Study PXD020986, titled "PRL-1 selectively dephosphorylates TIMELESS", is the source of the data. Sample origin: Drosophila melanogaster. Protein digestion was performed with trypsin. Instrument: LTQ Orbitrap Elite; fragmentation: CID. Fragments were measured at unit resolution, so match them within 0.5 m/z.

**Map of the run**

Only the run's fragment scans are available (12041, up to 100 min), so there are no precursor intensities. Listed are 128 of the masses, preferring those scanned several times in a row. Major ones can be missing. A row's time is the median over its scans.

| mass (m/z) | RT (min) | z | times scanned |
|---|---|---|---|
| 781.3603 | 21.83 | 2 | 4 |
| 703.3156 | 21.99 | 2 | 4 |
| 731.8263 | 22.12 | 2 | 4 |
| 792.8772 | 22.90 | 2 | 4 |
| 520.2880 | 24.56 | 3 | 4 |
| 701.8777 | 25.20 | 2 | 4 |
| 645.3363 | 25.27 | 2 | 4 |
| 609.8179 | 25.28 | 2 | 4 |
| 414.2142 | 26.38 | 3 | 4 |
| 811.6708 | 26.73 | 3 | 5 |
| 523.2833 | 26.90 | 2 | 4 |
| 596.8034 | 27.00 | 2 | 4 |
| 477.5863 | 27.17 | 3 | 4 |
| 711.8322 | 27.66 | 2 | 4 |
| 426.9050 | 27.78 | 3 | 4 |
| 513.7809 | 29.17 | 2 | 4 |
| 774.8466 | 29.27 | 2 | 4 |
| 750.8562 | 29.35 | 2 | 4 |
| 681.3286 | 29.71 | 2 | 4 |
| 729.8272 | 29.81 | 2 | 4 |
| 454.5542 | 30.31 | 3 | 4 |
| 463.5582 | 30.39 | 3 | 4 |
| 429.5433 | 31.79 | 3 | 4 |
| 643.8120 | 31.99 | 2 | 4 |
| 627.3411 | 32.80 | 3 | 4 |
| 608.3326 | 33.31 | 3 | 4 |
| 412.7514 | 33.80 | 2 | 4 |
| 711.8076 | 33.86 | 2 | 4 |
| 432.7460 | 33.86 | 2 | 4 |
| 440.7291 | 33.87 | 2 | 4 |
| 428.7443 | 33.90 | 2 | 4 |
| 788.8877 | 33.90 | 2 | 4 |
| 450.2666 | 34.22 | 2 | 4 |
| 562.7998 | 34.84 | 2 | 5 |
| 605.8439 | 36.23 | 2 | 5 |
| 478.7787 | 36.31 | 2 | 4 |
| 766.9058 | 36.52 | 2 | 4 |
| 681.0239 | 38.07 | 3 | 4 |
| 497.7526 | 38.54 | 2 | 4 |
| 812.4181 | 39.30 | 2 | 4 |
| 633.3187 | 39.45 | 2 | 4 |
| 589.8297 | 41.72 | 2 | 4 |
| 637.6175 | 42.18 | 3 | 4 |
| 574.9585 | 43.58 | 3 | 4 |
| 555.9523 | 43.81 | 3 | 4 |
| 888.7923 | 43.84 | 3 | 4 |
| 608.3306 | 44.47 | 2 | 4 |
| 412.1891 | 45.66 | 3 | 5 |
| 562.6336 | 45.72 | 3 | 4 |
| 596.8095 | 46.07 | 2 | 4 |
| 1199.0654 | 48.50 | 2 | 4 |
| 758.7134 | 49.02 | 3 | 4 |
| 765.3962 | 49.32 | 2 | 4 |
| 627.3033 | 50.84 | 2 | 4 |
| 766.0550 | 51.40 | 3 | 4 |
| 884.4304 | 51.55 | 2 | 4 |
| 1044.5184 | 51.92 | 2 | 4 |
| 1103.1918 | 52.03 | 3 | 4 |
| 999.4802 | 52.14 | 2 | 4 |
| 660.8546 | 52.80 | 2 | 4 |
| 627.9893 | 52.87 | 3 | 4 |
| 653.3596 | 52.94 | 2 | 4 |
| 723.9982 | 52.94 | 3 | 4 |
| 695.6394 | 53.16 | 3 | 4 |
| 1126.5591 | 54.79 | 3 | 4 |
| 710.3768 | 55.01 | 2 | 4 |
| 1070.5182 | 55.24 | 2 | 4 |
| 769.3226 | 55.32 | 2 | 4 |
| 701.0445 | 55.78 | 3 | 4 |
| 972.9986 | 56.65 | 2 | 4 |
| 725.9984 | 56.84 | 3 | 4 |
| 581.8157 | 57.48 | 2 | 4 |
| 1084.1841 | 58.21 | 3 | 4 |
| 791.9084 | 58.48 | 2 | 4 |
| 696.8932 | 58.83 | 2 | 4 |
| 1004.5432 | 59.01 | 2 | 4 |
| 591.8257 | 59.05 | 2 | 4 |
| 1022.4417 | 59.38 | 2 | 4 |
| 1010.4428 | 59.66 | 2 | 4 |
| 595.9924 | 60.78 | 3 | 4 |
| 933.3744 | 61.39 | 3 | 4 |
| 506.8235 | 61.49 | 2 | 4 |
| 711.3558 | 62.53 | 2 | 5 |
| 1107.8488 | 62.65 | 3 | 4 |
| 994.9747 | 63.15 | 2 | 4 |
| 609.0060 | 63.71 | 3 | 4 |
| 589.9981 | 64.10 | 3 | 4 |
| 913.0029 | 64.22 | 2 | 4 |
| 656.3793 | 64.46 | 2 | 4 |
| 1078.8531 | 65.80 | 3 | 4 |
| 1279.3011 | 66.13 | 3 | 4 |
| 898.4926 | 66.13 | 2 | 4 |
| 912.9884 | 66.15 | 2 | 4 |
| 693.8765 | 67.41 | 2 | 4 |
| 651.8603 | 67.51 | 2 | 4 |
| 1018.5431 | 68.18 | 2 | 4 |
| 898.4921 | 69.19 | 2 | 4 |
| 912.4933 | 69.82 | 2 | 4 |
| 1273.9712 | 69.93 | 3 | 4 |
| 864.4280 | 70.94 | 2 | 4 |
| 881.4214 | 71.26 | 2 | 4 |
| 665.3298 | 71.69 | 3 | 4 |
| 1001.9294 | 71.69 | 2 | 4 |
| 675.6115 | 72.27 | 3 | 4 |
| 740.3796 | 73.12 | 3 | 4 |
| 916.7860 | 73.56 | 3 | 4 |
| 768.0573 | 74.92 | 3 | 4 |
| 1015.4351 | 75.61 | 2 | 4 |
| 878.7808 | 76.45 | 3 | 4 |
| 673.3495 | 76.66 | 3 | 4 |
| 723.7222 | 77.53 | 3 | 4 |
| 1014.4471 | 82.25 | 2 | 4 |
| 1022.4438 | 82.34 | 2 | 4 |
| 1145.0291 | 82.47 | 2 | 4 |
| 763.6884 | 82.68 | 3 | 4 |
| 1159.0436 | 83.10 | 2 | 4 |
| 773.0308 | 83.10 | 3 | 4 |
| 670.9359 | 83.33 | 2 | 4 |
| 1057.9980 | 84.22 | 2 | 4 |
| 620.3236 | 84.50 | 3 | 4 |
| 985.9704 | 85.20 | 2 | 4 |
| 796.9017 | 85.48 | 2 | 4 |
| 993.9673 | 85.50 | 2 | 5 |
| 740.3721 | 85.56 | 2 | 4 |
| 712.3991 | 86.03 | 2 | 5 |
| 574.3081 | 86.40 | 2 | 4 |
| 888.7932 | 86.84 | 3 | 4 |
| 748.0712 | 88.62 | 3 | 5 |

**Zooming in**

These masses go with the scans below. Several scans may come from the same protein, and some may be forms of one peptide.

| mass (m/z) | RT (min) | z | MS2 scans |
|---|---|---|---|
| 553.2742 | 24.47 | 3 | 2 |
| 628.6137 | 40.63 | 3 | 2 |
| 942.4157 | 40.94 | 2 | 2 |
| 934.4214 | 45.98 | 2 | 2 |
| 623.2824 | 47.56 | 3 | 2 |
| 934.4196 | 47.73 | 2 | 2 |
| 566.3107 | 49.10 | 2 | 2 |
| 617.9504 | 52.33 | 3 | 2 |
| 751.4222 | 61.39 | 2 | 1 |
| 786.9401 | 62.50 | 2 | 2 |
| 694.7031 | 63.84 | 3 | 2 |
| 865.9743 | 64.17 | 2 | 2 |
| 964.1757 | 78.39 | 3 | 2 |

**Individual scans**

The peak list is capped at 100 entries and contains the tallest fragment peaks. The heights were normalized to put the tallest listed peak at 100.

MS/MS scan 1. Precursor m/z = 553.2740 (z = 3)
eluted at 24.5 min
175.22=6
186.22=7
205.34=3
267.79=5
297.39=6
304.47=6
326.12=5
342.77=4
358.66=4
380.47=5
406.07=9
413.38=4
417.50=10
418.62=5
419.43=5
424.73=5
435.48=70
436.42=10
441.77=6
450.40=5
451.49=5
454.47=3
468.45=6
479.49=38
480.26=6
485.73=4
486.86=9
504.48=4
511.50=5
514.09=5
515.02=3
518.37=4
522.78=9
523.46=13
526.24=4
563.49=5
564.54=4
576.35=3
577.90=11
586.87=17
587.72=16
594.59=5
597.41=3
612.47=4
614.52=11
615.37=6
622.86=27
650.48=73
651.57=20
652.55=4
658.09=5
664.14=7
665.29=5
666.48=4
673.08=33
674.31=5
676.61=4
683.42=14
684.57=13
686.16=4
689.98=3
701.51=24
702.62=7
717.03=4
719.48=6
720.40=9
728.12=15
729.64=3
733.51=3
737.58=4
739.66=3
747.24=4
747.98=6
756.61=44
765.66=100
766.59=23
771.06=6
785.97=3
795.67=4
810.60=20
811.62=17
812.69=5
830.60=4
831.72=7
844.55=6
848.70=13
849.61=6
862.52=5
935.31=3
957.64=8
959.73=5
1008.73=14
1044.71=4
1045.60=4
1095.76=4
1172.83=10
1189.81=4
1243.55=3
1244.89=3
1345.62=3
Top candidate: KGQTAGASFC(cam)SKPYR - 99%
Fragment assignments:
mz,ion
175.22,y_1
186.22,b_2
297.39,b_3-NH3
406.07,y_6^2+
417.50,y_3-H2O
435.48,y_3
436.42,y_3 isotope
468.45,b_5-H2O
479.49,y_7^2+
522.78,y_8^2+
563.49,y_4
577.90,y_10-H2O^2+
586.87,y_10^2+
612.47,b_12^2+
614.52,b_7
650.48,y_5
651.57,y_5 isotope
673.08,y_12^2+
701.51,b_8
702.62,b_8 isotope
728.12,y_13-H2O^2+
756.61,y_14-H2O^2+
765.66,y_14^2+
810.60,y_6
848.70,b_9
849.61,b_9 isotope
957.64,y_7
1008.73,b_10
1044.71,y_8
1095.76,b_11
1172.83,y_10

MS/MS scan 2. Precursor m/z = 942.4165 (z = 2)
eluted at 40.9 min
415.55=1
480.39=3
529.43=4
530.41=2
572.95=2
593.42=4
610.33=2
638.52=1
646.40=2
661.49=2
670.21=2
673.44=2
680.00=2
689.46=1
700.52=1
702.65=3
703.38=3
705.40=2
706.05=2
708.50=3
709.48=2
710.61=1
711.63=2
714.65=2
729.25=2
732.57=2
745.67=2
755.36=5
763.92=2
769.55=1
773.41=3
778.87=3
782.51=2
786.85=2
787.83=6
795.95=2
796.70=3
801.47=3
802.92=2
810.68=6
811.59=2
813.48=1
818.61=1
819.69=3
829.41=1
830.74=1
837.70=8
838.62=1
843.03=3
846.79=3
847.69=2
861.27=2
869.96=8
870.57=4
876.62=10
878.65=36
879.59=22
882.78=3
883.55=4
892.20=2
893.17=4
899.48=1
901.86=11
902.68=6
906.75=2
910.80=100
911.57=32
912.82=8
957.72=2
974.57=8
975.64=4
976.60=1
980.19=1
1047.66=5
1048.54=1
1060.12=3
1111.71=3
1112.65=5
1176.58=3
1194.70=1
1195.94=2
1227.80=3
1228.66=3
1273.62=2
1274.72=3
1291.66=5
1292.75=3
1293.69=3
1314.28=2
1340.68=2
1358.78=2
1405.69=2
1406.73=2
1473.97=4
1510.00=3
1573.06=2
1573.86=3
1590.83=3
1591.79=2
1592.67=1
Top candidate: SIM(ox)DFYHHEDLSVM(ox)K - 99%
Fragment assignments:
mz,ion
480.39,y_4
593.42,y_5
610.33,b_5
708.50,y_6
711.63,y_11^2+
755.36,b_6-H2O
773.41,b_6
819.69,y_7-H2O
837.70,y_7
838.62,y_7 isotope
910.80,b_7
974.57,y_8
975.64,y_8 isotope
1047.66,b_8
1048.54,b_8 isotope
1111.71,y_9
1176.58,b_9
1274.72,y_10
1291.66,b_10
1292.75,b_10 isotope
1590.83,b_13
1591.79,b_13 isotope

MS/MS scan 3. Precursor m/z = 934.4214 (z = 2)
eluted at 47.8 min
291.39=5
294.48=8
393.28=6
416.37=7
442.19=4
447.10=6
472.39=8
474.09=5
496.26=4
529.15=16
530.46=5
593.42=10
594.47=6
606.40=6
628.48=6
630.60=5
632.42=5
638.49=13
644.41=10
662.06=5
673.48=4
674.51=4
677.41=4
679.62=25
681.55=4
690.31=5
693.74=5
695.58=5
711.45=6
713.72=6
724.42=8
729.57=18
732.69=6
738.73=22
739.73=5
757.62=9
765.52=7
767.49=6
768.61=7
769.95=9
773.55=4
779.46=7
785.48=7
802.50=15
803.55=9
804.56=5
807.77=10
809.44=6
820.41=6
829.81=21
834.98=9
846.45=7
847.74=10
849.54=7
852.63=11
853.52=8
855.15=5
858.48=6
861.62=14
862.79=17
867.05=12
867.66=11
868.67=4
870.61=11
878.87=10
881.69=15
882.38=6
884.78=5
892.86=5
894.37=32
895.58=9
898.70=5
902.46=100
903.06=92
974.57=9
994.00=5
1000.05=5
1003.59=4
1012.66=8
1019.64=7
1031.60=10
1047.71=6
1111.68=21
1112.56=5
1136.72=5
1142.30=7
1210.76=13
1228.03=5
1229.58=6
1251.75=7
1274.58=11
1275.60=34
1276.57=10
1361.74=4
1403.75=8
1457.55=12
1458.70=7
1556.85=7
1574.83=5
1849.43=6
Compared with scan 2, the neutral mass is about 15.99 Da lighter. The peaks in common include scan 2's y_5, y_8, y_9, y_10 and y_11^2+. Shifted by that mass: that scan's b_6 to 757.62, b_7 to 894.37, b_8 to 1031.60, b_10 to 1275.60, b_13 to 1574.83.
Top candidate: SIMDFYHHEDLSVM(ox)K - 99%
Fragment assignments:
mz,ion
393.28,y_3
447.10,b_4
593.42,y_5
711.45,y_11^2+
729.57,a_6 or b_12-H2O^2+
738.73,b_12^2+
757.62,b_6
820.41,y_7-NH3
861.62,b_14^2+
894.37,b_7
974.57,y_8
1003.59,a_8
1031.60,b_8
1111.68,y_9
1112.56,y_9 isotope
1274.58,y_10
1275.60,b_10
1276.57,b_10 isotope
1403.75,y_11-H2O
1457.55,b_12-H2O
1458.70,b_12-H2O isotope
1556.85,b_13-H2O
1574.83,b_13

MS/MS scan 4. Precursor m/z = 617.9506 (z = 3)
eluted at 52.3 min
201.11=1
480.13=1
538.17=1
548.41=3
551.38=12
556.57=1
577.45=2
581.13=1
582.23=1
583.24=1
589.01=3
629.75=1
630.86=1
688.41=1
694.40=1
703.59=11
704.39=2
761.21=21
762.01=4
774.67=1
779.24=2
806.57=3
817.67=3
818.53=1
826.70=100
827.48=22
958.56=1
Top candidate: SIMDFYHHEDLSVMK - 99%
Fragment assignments:
mz,ion
548.41,y_9^2+
551.38,y_13^3+
589.01,y_14^3+
703.59,y_11^2+
761.21,y_12^2+
817.67,y_13-H2O^2+
826.70,y_13^2+
958.56,y_8

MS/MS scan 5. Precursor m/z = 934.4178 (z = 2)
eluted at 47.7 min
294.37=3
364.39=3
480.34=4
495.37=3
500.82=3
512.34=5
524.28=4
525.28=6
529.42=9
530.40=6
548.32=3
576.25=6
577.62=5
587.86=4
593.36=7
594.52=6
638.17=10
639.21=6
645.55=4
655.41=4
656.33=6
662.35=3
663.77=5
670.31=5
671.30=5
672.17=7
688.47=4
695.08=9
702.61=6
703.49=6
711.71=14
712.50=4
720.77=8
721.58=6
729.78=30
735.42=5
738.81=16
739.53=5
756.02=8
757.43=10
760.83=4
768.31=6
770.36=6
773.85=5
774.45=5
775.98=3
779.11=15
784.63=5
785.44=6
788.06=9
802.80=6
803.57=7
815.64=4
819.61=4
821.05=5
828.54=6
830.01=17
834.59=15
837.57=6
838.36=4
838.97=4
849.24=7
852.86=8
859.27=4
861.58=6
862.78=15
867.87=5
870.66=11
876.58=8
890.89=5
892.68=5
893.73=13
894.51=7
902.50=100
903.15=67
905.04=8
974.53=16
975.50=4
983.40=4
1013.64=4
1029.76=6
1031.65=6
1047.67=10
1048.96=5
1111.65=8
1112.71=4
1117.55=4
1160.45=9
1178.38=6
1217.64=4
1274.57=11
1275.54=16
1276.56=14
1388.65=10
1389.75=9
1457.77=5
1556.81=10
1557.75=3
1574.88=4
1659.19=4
The same precursor as scan 3 and at about the same time. Recurring here: that scan's b_10, b_12^2+, b_13, y_5, y_8, y_9, y_10 and y_11^2+.
Top candidate: SIMDFYHHEDLSVM(ox)K - 99%
Fragment assignments:
mz,ion
480.34,y_4
593.36,y_5
638.17,y_10^2+ or b_10^2+
695.08,b_11^2+
711.71,y_11^2+
738.81,b_12^2+
757.43,b_6
779.11,b_13-H2O^2+
788.06,b_13^2+
834.59,y_13^2+
837.57,y_7
974.53,y_8
975.50,y_8 isotope
1111.65,y_9
1112.71,y_9 isotope
1160.45,b_9
1274.57,y_10
1275.54,b_10
1276.56,b_10 isotope
1388.65,b_11
1389.75,b_11 isotope
1556.81,b_13-H2O
1557.75,b_13-H2O isotope
1574.88,b_13

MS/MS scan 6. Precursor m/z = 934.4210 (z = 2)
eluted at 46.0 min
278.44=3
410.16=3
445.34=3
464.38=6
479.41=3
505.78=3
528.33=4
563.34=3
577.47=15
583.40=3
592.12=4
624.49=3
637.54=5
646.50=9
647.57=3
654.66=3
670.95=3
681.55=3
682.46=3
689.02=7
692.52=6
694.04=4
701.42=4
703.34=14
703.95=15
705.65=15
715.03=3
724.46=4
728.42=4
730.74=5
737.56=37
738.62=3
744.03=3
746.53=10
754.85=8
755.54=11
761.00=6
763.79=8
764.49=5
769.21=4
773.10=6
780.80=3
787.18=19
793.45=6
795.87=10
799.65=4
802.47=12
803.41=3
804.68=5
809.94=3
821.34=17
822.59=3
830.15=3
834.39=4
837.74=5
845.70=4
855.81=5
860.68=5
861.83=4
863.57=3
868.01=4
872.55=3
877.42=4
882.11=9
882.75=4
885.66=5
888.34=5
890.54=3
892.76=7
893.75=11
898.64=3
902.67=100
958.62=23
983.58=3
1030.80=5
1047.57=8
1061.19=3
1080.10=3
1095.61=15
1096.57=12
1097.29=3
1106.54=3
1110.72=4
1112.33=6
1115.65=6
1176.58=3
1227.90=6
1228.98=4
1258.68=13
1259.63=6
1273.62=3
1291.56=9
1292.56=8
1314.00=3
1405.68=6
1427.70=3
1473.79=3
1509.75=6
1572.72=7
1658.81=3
Relative to scan 2, the neutral mass is about 15.99 Da lighter. Shared peaks include that scan's b_8, b_9 and b_10. Shifted by that mass: scan 2's y_4 to 464.38, y_5 to 577.47, y_6 to 692.52, y_7 to 821.34, y_8 to 958.62.
Top candidate: SIM(ox)DFYHHEDLSVMK - 99%
Fragment assignments:
mz,ion
445.34,b_4-H2O
464.38,y_4
577.47,y_5
646.50,b_10^2+
692.52,y_6
737.56,b_12-H2O^2+
746.53,b_12^2+
755.54,b_6-H2O
795.87,b_13^2+
821.34,y_7
882.11,y_14-H2O^2+
958.62,y_8
1047.57,b_8
1095.61,y_9
1096.57,y_9 isotope
1176.58,b_9
1258.68,y_10
1259.63,y_10 isotope
1273.62,b_10-H2O
1291.56,b_10
1292.56,b_10 isotope
1405.68,y_11
1473.79,b_12-H2O
1572.72,b_13-H2O

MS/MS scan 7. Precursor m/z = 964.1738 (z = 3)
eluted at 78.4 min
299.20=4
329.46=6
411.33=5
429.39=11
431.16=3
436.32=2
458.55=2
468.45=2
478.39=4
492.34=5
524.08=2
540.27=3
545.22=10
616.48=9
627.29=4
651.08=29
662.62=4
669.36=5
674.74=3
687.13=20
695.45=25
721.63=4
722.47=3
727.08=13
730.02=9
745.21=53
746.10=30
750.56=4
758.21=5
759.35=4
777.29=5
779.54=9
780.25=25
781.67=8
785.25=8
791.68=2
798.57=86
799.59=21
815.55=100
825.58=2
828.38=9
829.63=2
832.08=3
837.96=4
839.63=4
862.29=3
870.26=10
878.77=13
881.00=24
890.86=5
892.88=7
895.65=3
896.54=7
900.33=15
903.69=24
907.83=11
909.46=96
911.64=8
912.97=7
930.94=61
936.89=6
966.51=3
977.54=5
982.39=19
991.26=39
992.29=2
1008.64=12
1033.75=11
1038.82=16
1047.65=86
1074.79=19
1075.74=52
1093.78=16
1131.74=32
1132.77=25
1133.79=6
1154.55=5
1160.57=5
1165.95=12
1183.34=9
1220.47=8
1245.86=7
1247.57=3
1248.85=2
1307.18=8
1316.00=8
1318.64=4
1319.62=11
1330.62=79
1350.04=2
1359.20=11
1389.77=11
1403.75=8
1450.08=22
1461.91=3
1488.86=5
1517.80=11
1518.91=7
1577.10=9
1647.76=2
Top candidate: not identified

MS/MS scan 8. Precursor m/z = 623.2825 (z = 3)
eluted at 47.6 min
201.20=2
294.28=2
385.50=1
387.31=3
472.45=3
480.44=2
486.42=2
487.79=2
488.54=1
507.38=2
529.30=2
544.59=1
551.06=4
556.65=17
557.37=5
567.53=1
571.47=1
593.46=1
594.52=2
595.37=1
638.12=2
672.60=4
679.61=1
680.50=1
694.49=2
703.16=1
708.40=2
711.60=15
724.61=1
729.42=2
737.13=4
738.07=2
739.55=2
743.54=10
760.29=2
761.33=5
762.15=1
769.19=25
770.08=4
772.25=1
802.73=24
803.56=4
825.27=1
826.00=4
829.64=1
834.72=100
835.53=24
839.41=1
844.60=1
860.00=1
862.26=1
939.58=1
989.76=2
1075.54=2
Same neutral mass as scan 5, at another charge and at about the same time. The peaks in common include scan 5's y_4, y_11^2+ and y_13^2+.
Top candidate: SIMDFYHHEDLSVM(ox)K - 99%
Fragment assignments:
mz,ion
201.20,b_2
480.44,y_4
487.79,y_8^2+
556.65,y_9^2+
711.60,y_11^2+
739.55,b_6-H2O
769.19,y_12^2+
834.72,y_13^2+

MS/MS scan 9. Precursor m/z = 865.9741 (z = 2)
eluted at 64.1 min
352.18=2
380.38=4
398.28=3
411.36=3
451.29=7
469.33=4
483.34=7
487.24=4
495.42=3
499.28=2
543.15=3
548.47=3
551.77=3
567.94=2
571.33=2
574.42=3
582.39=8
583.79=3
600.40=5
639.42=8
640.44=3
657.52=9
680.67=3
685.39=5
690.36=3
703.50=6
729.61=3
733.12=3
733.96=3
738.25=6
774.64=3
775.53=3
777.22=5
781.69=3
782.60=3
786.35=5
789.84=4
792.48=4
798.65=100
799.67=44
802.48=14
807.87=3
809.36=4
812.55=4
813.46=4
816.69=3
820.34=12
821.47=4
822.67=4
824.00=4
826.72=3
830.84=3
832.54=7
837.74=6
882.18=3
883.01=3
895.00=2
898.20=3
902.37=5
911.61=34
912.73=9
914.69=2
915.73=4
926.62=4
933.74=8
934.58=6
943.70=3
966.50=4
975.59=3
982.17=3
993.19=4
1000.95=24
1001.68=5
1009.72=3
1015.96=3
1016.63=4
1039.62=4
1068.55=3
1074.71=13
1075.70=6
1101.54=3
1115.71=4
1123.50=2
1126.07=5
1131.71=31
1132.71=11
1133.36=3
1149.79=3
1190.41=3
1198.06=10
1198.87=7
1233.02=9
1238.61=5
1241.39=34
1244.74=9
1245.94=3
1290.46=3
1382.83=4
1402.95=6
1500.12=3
Top candidate: SAAVSALGYLPQDLIGR - 99%
Fragment assignments:
mz,ion
398.28,b_5-H2O
469.33,b_6-H2O
487.24,b_6
582.39,b_7-H2O
600.40,b_7
639.42,b_8-H2O
640.44,b_8-H2O isotope
657.52,b_8
798.65,y_7
799.67,y_7 isotope
802.48,b_9-H2O
820.34,b_9
821.47,b_9 isotope
911.61,y_8
912.73,y_8 isotope
933.74,b_10
1074.71,y_9
1075.70,y_9 isotope
1131.71,y_10
1132.71,y_10 isotope
1244.74,y_11
1402.95,y_13

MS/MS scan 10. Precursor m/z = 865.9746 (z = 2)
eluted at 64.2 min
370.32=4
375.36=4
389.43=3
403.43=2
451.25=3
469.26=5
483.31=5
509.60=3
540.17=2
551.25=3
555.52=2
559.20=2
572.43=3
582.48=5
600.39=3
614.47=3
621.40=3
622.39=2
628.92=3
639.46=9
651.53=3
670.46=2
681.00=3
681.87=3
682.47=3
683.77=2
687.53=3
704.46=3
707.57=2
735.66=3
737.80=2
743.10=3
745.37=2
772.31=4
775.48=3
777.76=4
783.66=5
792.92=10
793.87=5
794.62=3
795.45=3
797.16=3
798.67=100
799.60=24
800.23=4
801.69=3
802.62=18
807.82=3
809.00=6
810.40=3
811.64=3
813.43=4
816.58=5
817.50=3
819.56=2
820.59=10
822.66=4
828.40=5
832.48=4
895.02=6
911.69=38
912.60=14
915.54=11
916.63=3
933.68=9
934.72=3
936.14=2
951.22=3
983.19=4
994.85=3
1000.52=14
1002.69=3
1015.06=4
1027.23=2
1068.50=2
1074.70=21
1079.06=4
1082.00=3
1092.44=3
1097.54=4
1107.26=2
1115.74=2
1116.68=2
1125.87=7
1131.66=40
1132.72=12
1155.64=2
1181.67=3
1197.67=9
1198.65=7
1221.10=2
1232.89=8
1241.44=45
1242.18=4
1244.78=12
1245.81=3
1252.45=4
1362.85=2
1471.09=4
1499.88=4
Same precursor as scan 9 and at about the same time. Recurring here: that scan's b_7, b_9, b_10, y_7, y_8, y_9, y_10 and y_11.
Top candidate: SAAVSALGYLPQDLIGR - 90%
Fragment assignments:
mz,ion
555.52,y_5-H2O
572.43,a_7
582.48,b_7-H2O
600.39,b_7
639.46,b_8-H2O
798.67,y_7
799.60,y_7 isotope
802.62,b_9-H2O
820.59,b_9
911.69,y_8
912.60,y_8 isotope
915.54,b_10-H2O
916.63,b_10-H2O isotope
933.68,b_10
934.72,b_10 isotope
1002.69,a_11
1074.70,y_9
1131.66,y_10
1132.72,y_10 isotope
1244.78,y_11
1499.88,b_15

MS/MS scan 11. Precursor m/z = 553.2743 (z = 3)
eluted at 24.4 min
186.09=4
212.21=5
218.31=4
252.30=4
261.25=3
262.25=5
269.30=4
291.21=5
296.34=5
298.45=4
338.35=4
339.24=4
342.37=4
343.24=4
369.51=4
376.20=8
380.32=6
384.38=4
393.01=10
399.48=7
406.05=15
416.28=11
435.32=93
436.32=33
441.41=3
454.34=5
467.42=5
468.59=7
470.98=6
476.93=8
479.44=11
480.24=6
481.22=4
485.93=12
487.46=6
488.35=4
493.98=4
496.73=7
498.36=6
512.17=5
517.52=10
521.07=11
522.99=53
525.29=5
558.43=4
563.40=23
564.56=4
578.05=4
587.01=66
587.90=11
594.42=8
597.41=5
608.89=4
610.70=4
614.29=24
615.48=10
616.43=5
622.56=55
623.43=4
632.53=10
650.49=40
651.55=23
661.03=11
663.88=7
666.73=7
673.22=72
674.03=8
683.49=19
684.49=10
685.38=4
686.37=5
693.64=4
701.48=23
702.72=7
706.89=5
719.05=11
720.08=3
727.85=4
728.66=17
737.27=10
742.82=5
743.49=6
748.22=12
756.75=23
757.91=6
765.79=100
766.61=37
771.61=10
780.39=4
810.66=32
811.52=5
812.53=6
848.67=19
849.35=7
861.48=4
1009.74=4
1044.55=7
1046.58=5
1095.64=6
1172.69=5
Same precursor as scan 1 and at about the same time. Recurring here: scan 1's y_6^2+, y_7^2+, y_8, y_8^2+, y_10, y_10^2+, y_12^2+ and y_14^2+.
Top candidate: KGQTAGASFC(cam)SKPYR - 99%
Fragment assignments:
mz,ion
186.09,b_2
338.35,y_2
406.05,y_6^2+
435.32,y_3
436.32,y_3 isotope
479.44,y_7^2+
522.99,y_8^2+
558.43,y_9^2+
563.40,y_4
564.56,y_4 isotope
587.01,y_10^2+
614.29,b_7
615.48,b_7 isotope
622.56,y_11^2+
632.53,y_5-H2O
650.49,y_5
661.03,b_13^2+
673.22,y_12^2+
683.49,b_8-H2O
684.49,b_8-H2O isotope
701.48,b_8
737.27,y_13^2+
765.79,y_14^2+
810.66,y_6
811.52,y_6 isotope
848.67,b_9
1044.55,y_8
1095.64,b_11
1172.69,y_10

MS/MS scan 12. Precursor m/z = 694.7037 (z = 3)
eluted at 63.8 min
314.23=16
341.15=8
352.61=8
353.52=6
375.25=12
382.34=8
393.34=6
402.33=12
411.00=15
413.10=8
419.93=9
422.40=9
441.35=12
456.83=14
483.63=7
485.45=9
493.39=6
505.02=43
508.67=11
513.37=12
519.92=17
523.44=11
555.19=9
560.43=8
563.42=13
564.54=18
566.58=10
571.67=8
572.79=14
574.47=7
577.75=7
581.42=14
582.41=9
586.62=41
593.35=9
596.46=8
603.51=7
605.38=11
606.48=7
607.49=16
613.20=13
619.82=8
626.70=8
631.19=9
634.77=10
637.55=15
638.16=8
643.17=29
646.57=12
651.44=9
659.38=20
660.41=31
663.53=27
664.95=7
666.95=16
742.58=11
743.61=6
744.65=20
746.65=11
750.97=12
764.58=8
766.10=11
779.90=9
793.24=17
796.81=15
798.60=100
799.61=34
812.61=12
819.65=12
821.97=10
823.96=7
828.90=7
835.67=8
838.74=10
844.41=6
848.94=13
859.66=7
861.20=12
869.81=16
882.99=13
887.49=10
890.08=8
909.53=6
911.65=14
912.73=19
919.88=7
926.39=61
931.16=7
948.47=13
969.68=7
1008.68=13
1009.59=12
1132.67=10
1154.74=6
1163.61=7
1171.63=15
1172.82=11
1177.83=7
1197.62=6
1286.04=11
Relative to scan 10, the neutral mass is about 351.15 Da heavier. Shared peaks include that scan's y_7 and y_8. Moved by the same mass: scan 10's b_9 to 1171.63 (b_12 here).
Top candidate: HVDSAAVSALGYLPQDLIGR - 99%
Fragment assignments:
mz,ion
419.93,b_9^2+
441.35,y_4-NH3
505.02,b_11^2+
563.42,b_6-H2O
566.58,y_10^2+
581.42,b_6
586.62,b_12^2+
643.17,b_13^2+
798.60,y_7
799.61,y_7 isotope
869.81,b_17^2+
911.65,y_8
926.39,b_18^2+
1008.68,b_11
1171.63,b_12
1172.82,b_12 isotope

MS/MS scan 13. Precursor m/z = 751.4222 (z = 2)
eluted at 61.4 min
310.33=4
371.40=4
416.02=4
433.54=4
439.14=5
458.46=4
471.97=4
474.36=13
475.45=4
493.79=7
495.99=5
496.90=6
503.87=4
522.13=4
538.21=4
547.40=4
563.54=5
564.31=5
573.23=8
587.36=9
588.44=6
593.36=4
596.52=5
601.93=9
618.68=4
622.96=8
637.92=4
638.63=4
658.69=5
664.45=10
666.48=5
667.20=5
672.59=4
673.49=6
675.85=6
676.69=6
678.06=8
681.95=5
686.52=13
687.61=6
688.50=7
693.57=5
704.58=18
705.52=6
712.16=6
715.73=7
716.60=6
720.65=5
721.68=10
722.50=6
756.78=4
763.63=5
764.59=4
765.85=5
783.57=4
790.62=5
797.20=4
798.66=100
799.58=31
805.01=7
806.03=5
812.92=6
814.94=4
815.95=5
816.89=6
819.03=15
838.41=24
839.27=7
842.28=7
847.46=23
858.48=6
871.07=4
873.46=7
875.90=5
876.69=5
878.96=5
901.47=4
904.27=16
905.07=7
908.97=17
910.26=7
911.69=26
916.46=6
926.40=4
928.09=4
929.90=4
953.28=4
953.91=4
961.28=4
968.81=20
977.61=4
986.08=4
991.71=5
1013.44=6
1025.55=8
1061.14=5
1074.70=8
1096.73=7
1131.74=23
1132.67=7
Relative to scan 9, the neutral mass is about 229.10 Da lighter. The peaks in common include scan 9's y_7, y_8, y_9 and y_10. Shifted by that mass: that scan's b_7 to 371.40 (b_4 here), b_10 to 704.58 (b_7 here).
Top candidate: VSALGYLPQDLIGR - 99%
Fragment assignments:
mz,ion
371.40,b_4
458.46,y_4
563.54,a_6
686.52,b_7-H2O
687.61,b_7-H2O isotope
704.58,b_7
705.52,b_7 isotope
783.57,b_8-H2O
798.66,y_7
799.58,y_7 isotope
911.69,y_8
1074.70,y_9
1131.74,y_10
1132.67,y_10 isotope

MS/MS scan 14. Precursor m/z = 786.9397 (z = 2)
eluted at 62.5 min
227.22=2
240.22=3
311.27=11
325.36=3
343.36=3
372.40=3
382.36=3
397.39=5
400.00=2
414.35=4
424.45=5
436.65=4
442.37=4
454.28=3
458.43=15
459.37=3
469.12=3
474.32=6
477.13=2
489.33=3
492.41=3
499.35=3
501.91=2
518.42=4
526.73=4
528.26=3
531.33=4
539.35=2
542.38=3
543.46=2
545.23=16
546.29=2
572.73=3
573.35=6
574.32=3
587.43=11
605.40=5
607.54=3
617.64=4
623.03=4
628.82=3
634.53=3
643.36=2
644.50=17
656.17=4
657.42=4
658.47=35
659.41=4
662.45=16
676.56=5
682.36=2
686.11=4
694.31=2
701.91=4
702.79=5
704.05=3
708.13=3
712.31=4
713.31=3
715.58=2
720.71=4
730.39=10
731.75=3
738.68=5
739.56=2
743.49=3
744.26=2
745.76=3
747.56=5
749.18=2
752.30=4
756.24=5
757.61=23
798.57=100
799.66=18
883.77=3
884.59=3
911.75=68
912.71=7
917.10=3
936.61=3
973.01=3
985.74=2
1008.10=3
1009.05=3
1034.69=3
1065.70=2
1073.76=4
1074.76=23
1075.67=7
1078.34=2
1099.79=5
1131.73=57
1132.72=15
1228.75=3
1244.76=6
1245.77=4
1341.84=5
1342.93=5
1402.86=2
Compared with scan 13, this peptide measures about 71.04 Da heavier. The peaks in common include scan 13's y_4, y_7, y_8, y_9 and y_10. Moved by the same mass: that scan's b_4 to 442.37 (b_5 here).
Top candidate: AVSALGYLPQDLIGR - 99%
Fragment assignments:
mz,ion
240.22,b_3-H2O
311.27,b_4-H2O
414.35,a_5
424.45,b_5-H2O
442.37,b_5
458.43,y_4
459.37,y_4 isotope
499.35,b_6
573.35,y_5
574.32,y_5 isotope
644.50,b_7-H2O
658.47,y_12^2+
662.45,b_7
747.56,a_8
757.61,b_8-H2O
798.57,y_7
799.66,y_7 isotope
911.75,y_8
912.71,y_8 isotope
1074.76,y_9
1075.67,y_9 isotope
1131.73,y_10
1132.72,y_10 isotope
1228.75,b_12
1244.76,y_11
1245.77,y_11 isotope
1341.84,b_13
1342.93,b_13 isotope
1402.86,y_13

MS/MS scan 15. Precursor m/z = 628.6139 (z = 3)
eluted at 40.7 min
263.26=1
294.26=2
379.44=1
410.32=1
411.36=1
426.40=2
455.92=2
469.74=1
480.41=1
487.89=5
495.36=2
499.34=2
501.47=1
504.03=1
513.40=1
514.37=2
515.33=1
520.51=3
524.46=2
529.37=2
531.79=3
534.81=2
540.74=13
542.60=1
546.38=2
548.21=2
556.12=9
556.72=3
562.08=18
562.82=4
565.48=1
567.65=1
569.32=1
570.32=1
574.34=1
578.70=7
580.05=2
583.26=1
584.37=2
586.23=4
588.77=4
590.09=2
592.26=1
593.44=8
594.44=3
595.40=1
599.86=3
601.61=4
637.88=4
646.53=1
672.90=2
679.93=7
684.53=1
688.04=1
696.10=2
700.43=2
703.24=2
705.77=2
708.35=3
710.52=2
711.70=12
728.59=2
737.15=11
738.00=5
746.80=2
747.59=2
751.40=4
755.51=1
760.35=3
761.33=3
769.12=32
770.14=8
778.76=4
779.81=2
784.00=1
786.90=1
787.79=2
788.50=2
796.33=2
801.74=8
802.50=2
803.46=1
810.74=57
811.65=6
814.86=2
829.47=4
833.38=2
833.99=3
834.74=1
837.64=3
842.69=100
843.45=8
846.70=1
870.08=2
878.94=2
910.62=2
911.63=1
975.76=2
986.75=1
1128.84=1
The same neutral mass as scan 2, in a different charge state and at about the same time. The peaks in common include that scan's y_5, y_6 and y_11^2+.
Top candidate: SIM(ox)DFYHHEDLSVM(ox)K - 99%
Fragment assignments:
mz,ion
294.26,y_2
487.89,y_8^2+
556.12,y_9^2+ or y_13-H2O^3+
562.08,y_13^3+
588.77,b_9^2+
593.44,y_5
594.44,y_5 isotope
708.35,y_6
711.70,y_11^2+
737.15,b_12-H2O^2+
769.12,y_12^2+
842.69,y_13^2+

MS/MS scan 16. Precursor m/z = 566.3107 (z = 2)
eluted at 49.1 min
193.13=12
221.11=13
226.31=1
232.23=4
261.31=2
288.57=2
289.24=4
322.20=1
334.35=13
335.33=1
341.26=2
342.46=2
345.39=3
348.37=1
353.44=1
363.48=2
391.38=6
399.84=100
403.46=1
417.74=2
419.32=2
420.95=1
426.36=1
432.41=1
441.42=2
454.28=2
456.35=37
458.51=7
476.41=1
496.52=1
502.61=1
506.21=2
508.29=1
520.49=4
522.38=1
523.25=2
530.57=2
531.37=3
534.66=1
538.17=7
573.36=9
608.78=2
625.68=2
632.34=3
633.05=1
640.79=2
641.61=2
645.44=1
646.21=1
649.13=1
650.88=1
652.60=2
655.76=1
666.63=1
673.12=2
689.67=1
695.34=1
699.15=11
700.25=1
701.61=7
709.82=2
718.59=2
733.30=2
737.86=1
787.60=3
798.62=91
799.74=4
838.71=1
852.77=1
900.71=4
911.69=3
Against scan 13, the neutral mass is about 370.22 Da lighter. Recurring here: that scan's y_4, y_7 and y_8. Moved by the same mass: that scan's b_7 to 334.35 (b_3 here).
Top candidate: GYLPQDLIGR - 99%
Fragment assignments:
mz,ion
193.13,a_2
221.11,b_2
232.23,y_2
334.35,b_3
345.39,y_3
399.84,y_7^2+
456.35,y_8^2+
458.51,y_4
531.37,a_5
538.17,y_9^2+
573.36,y_5
701.61,y_6
787.60,b_7
798.62,y_7
799.74,y_7 isotope
900.71,b_8
911.69,y_8

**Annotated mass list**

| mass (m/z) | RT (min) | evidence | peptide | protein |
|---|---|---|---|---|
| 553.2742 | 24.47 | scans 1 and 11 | KGQTAGASFC(cam)SKPYR | per |
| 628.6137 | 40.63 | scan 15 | SIM(ox)DFYHHEDLSVM(ox)K | per |
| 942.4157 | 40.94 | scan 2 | SIM(ox)DFYHHEDLSVM(ox)K | per |
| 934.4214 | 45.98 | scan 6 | SIM(ox)DFYHHEDLSVMK | per |
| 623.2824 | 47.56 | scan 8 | SIMDFYHHEDLSVM(ox)K | per |
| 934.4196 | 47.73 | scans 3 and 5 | SIMDFYHHEDLSVM(ox)K | per |
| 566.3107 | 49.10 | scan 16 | GYLPQDLIGR | per |
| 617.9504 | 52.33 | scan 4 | SIMDFYHHEDLSVMK | per |
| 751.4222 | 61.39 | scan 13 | VSALGYLPQDLIGR | per |
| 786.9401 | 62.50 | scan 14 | AVSALGYLPQDLIGR | per |
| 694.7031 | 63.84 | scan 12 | HVDSAAVSALGYLPQDLIGR | per |
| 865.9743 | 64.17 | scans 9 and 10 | SAAVSALGYLPQDLIGR | per |
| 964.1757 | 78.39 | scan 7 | unlabelled | - |

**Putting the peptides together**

- Scans 1, 2, 3, 4, 5, 6, 8, 9, 10, 11, 12, 13, 14, 15 and 16: 7 peptides of Period circadian protein (per, P07663). These scans cover residues 403-437 and 446-460 of its 1224 residues.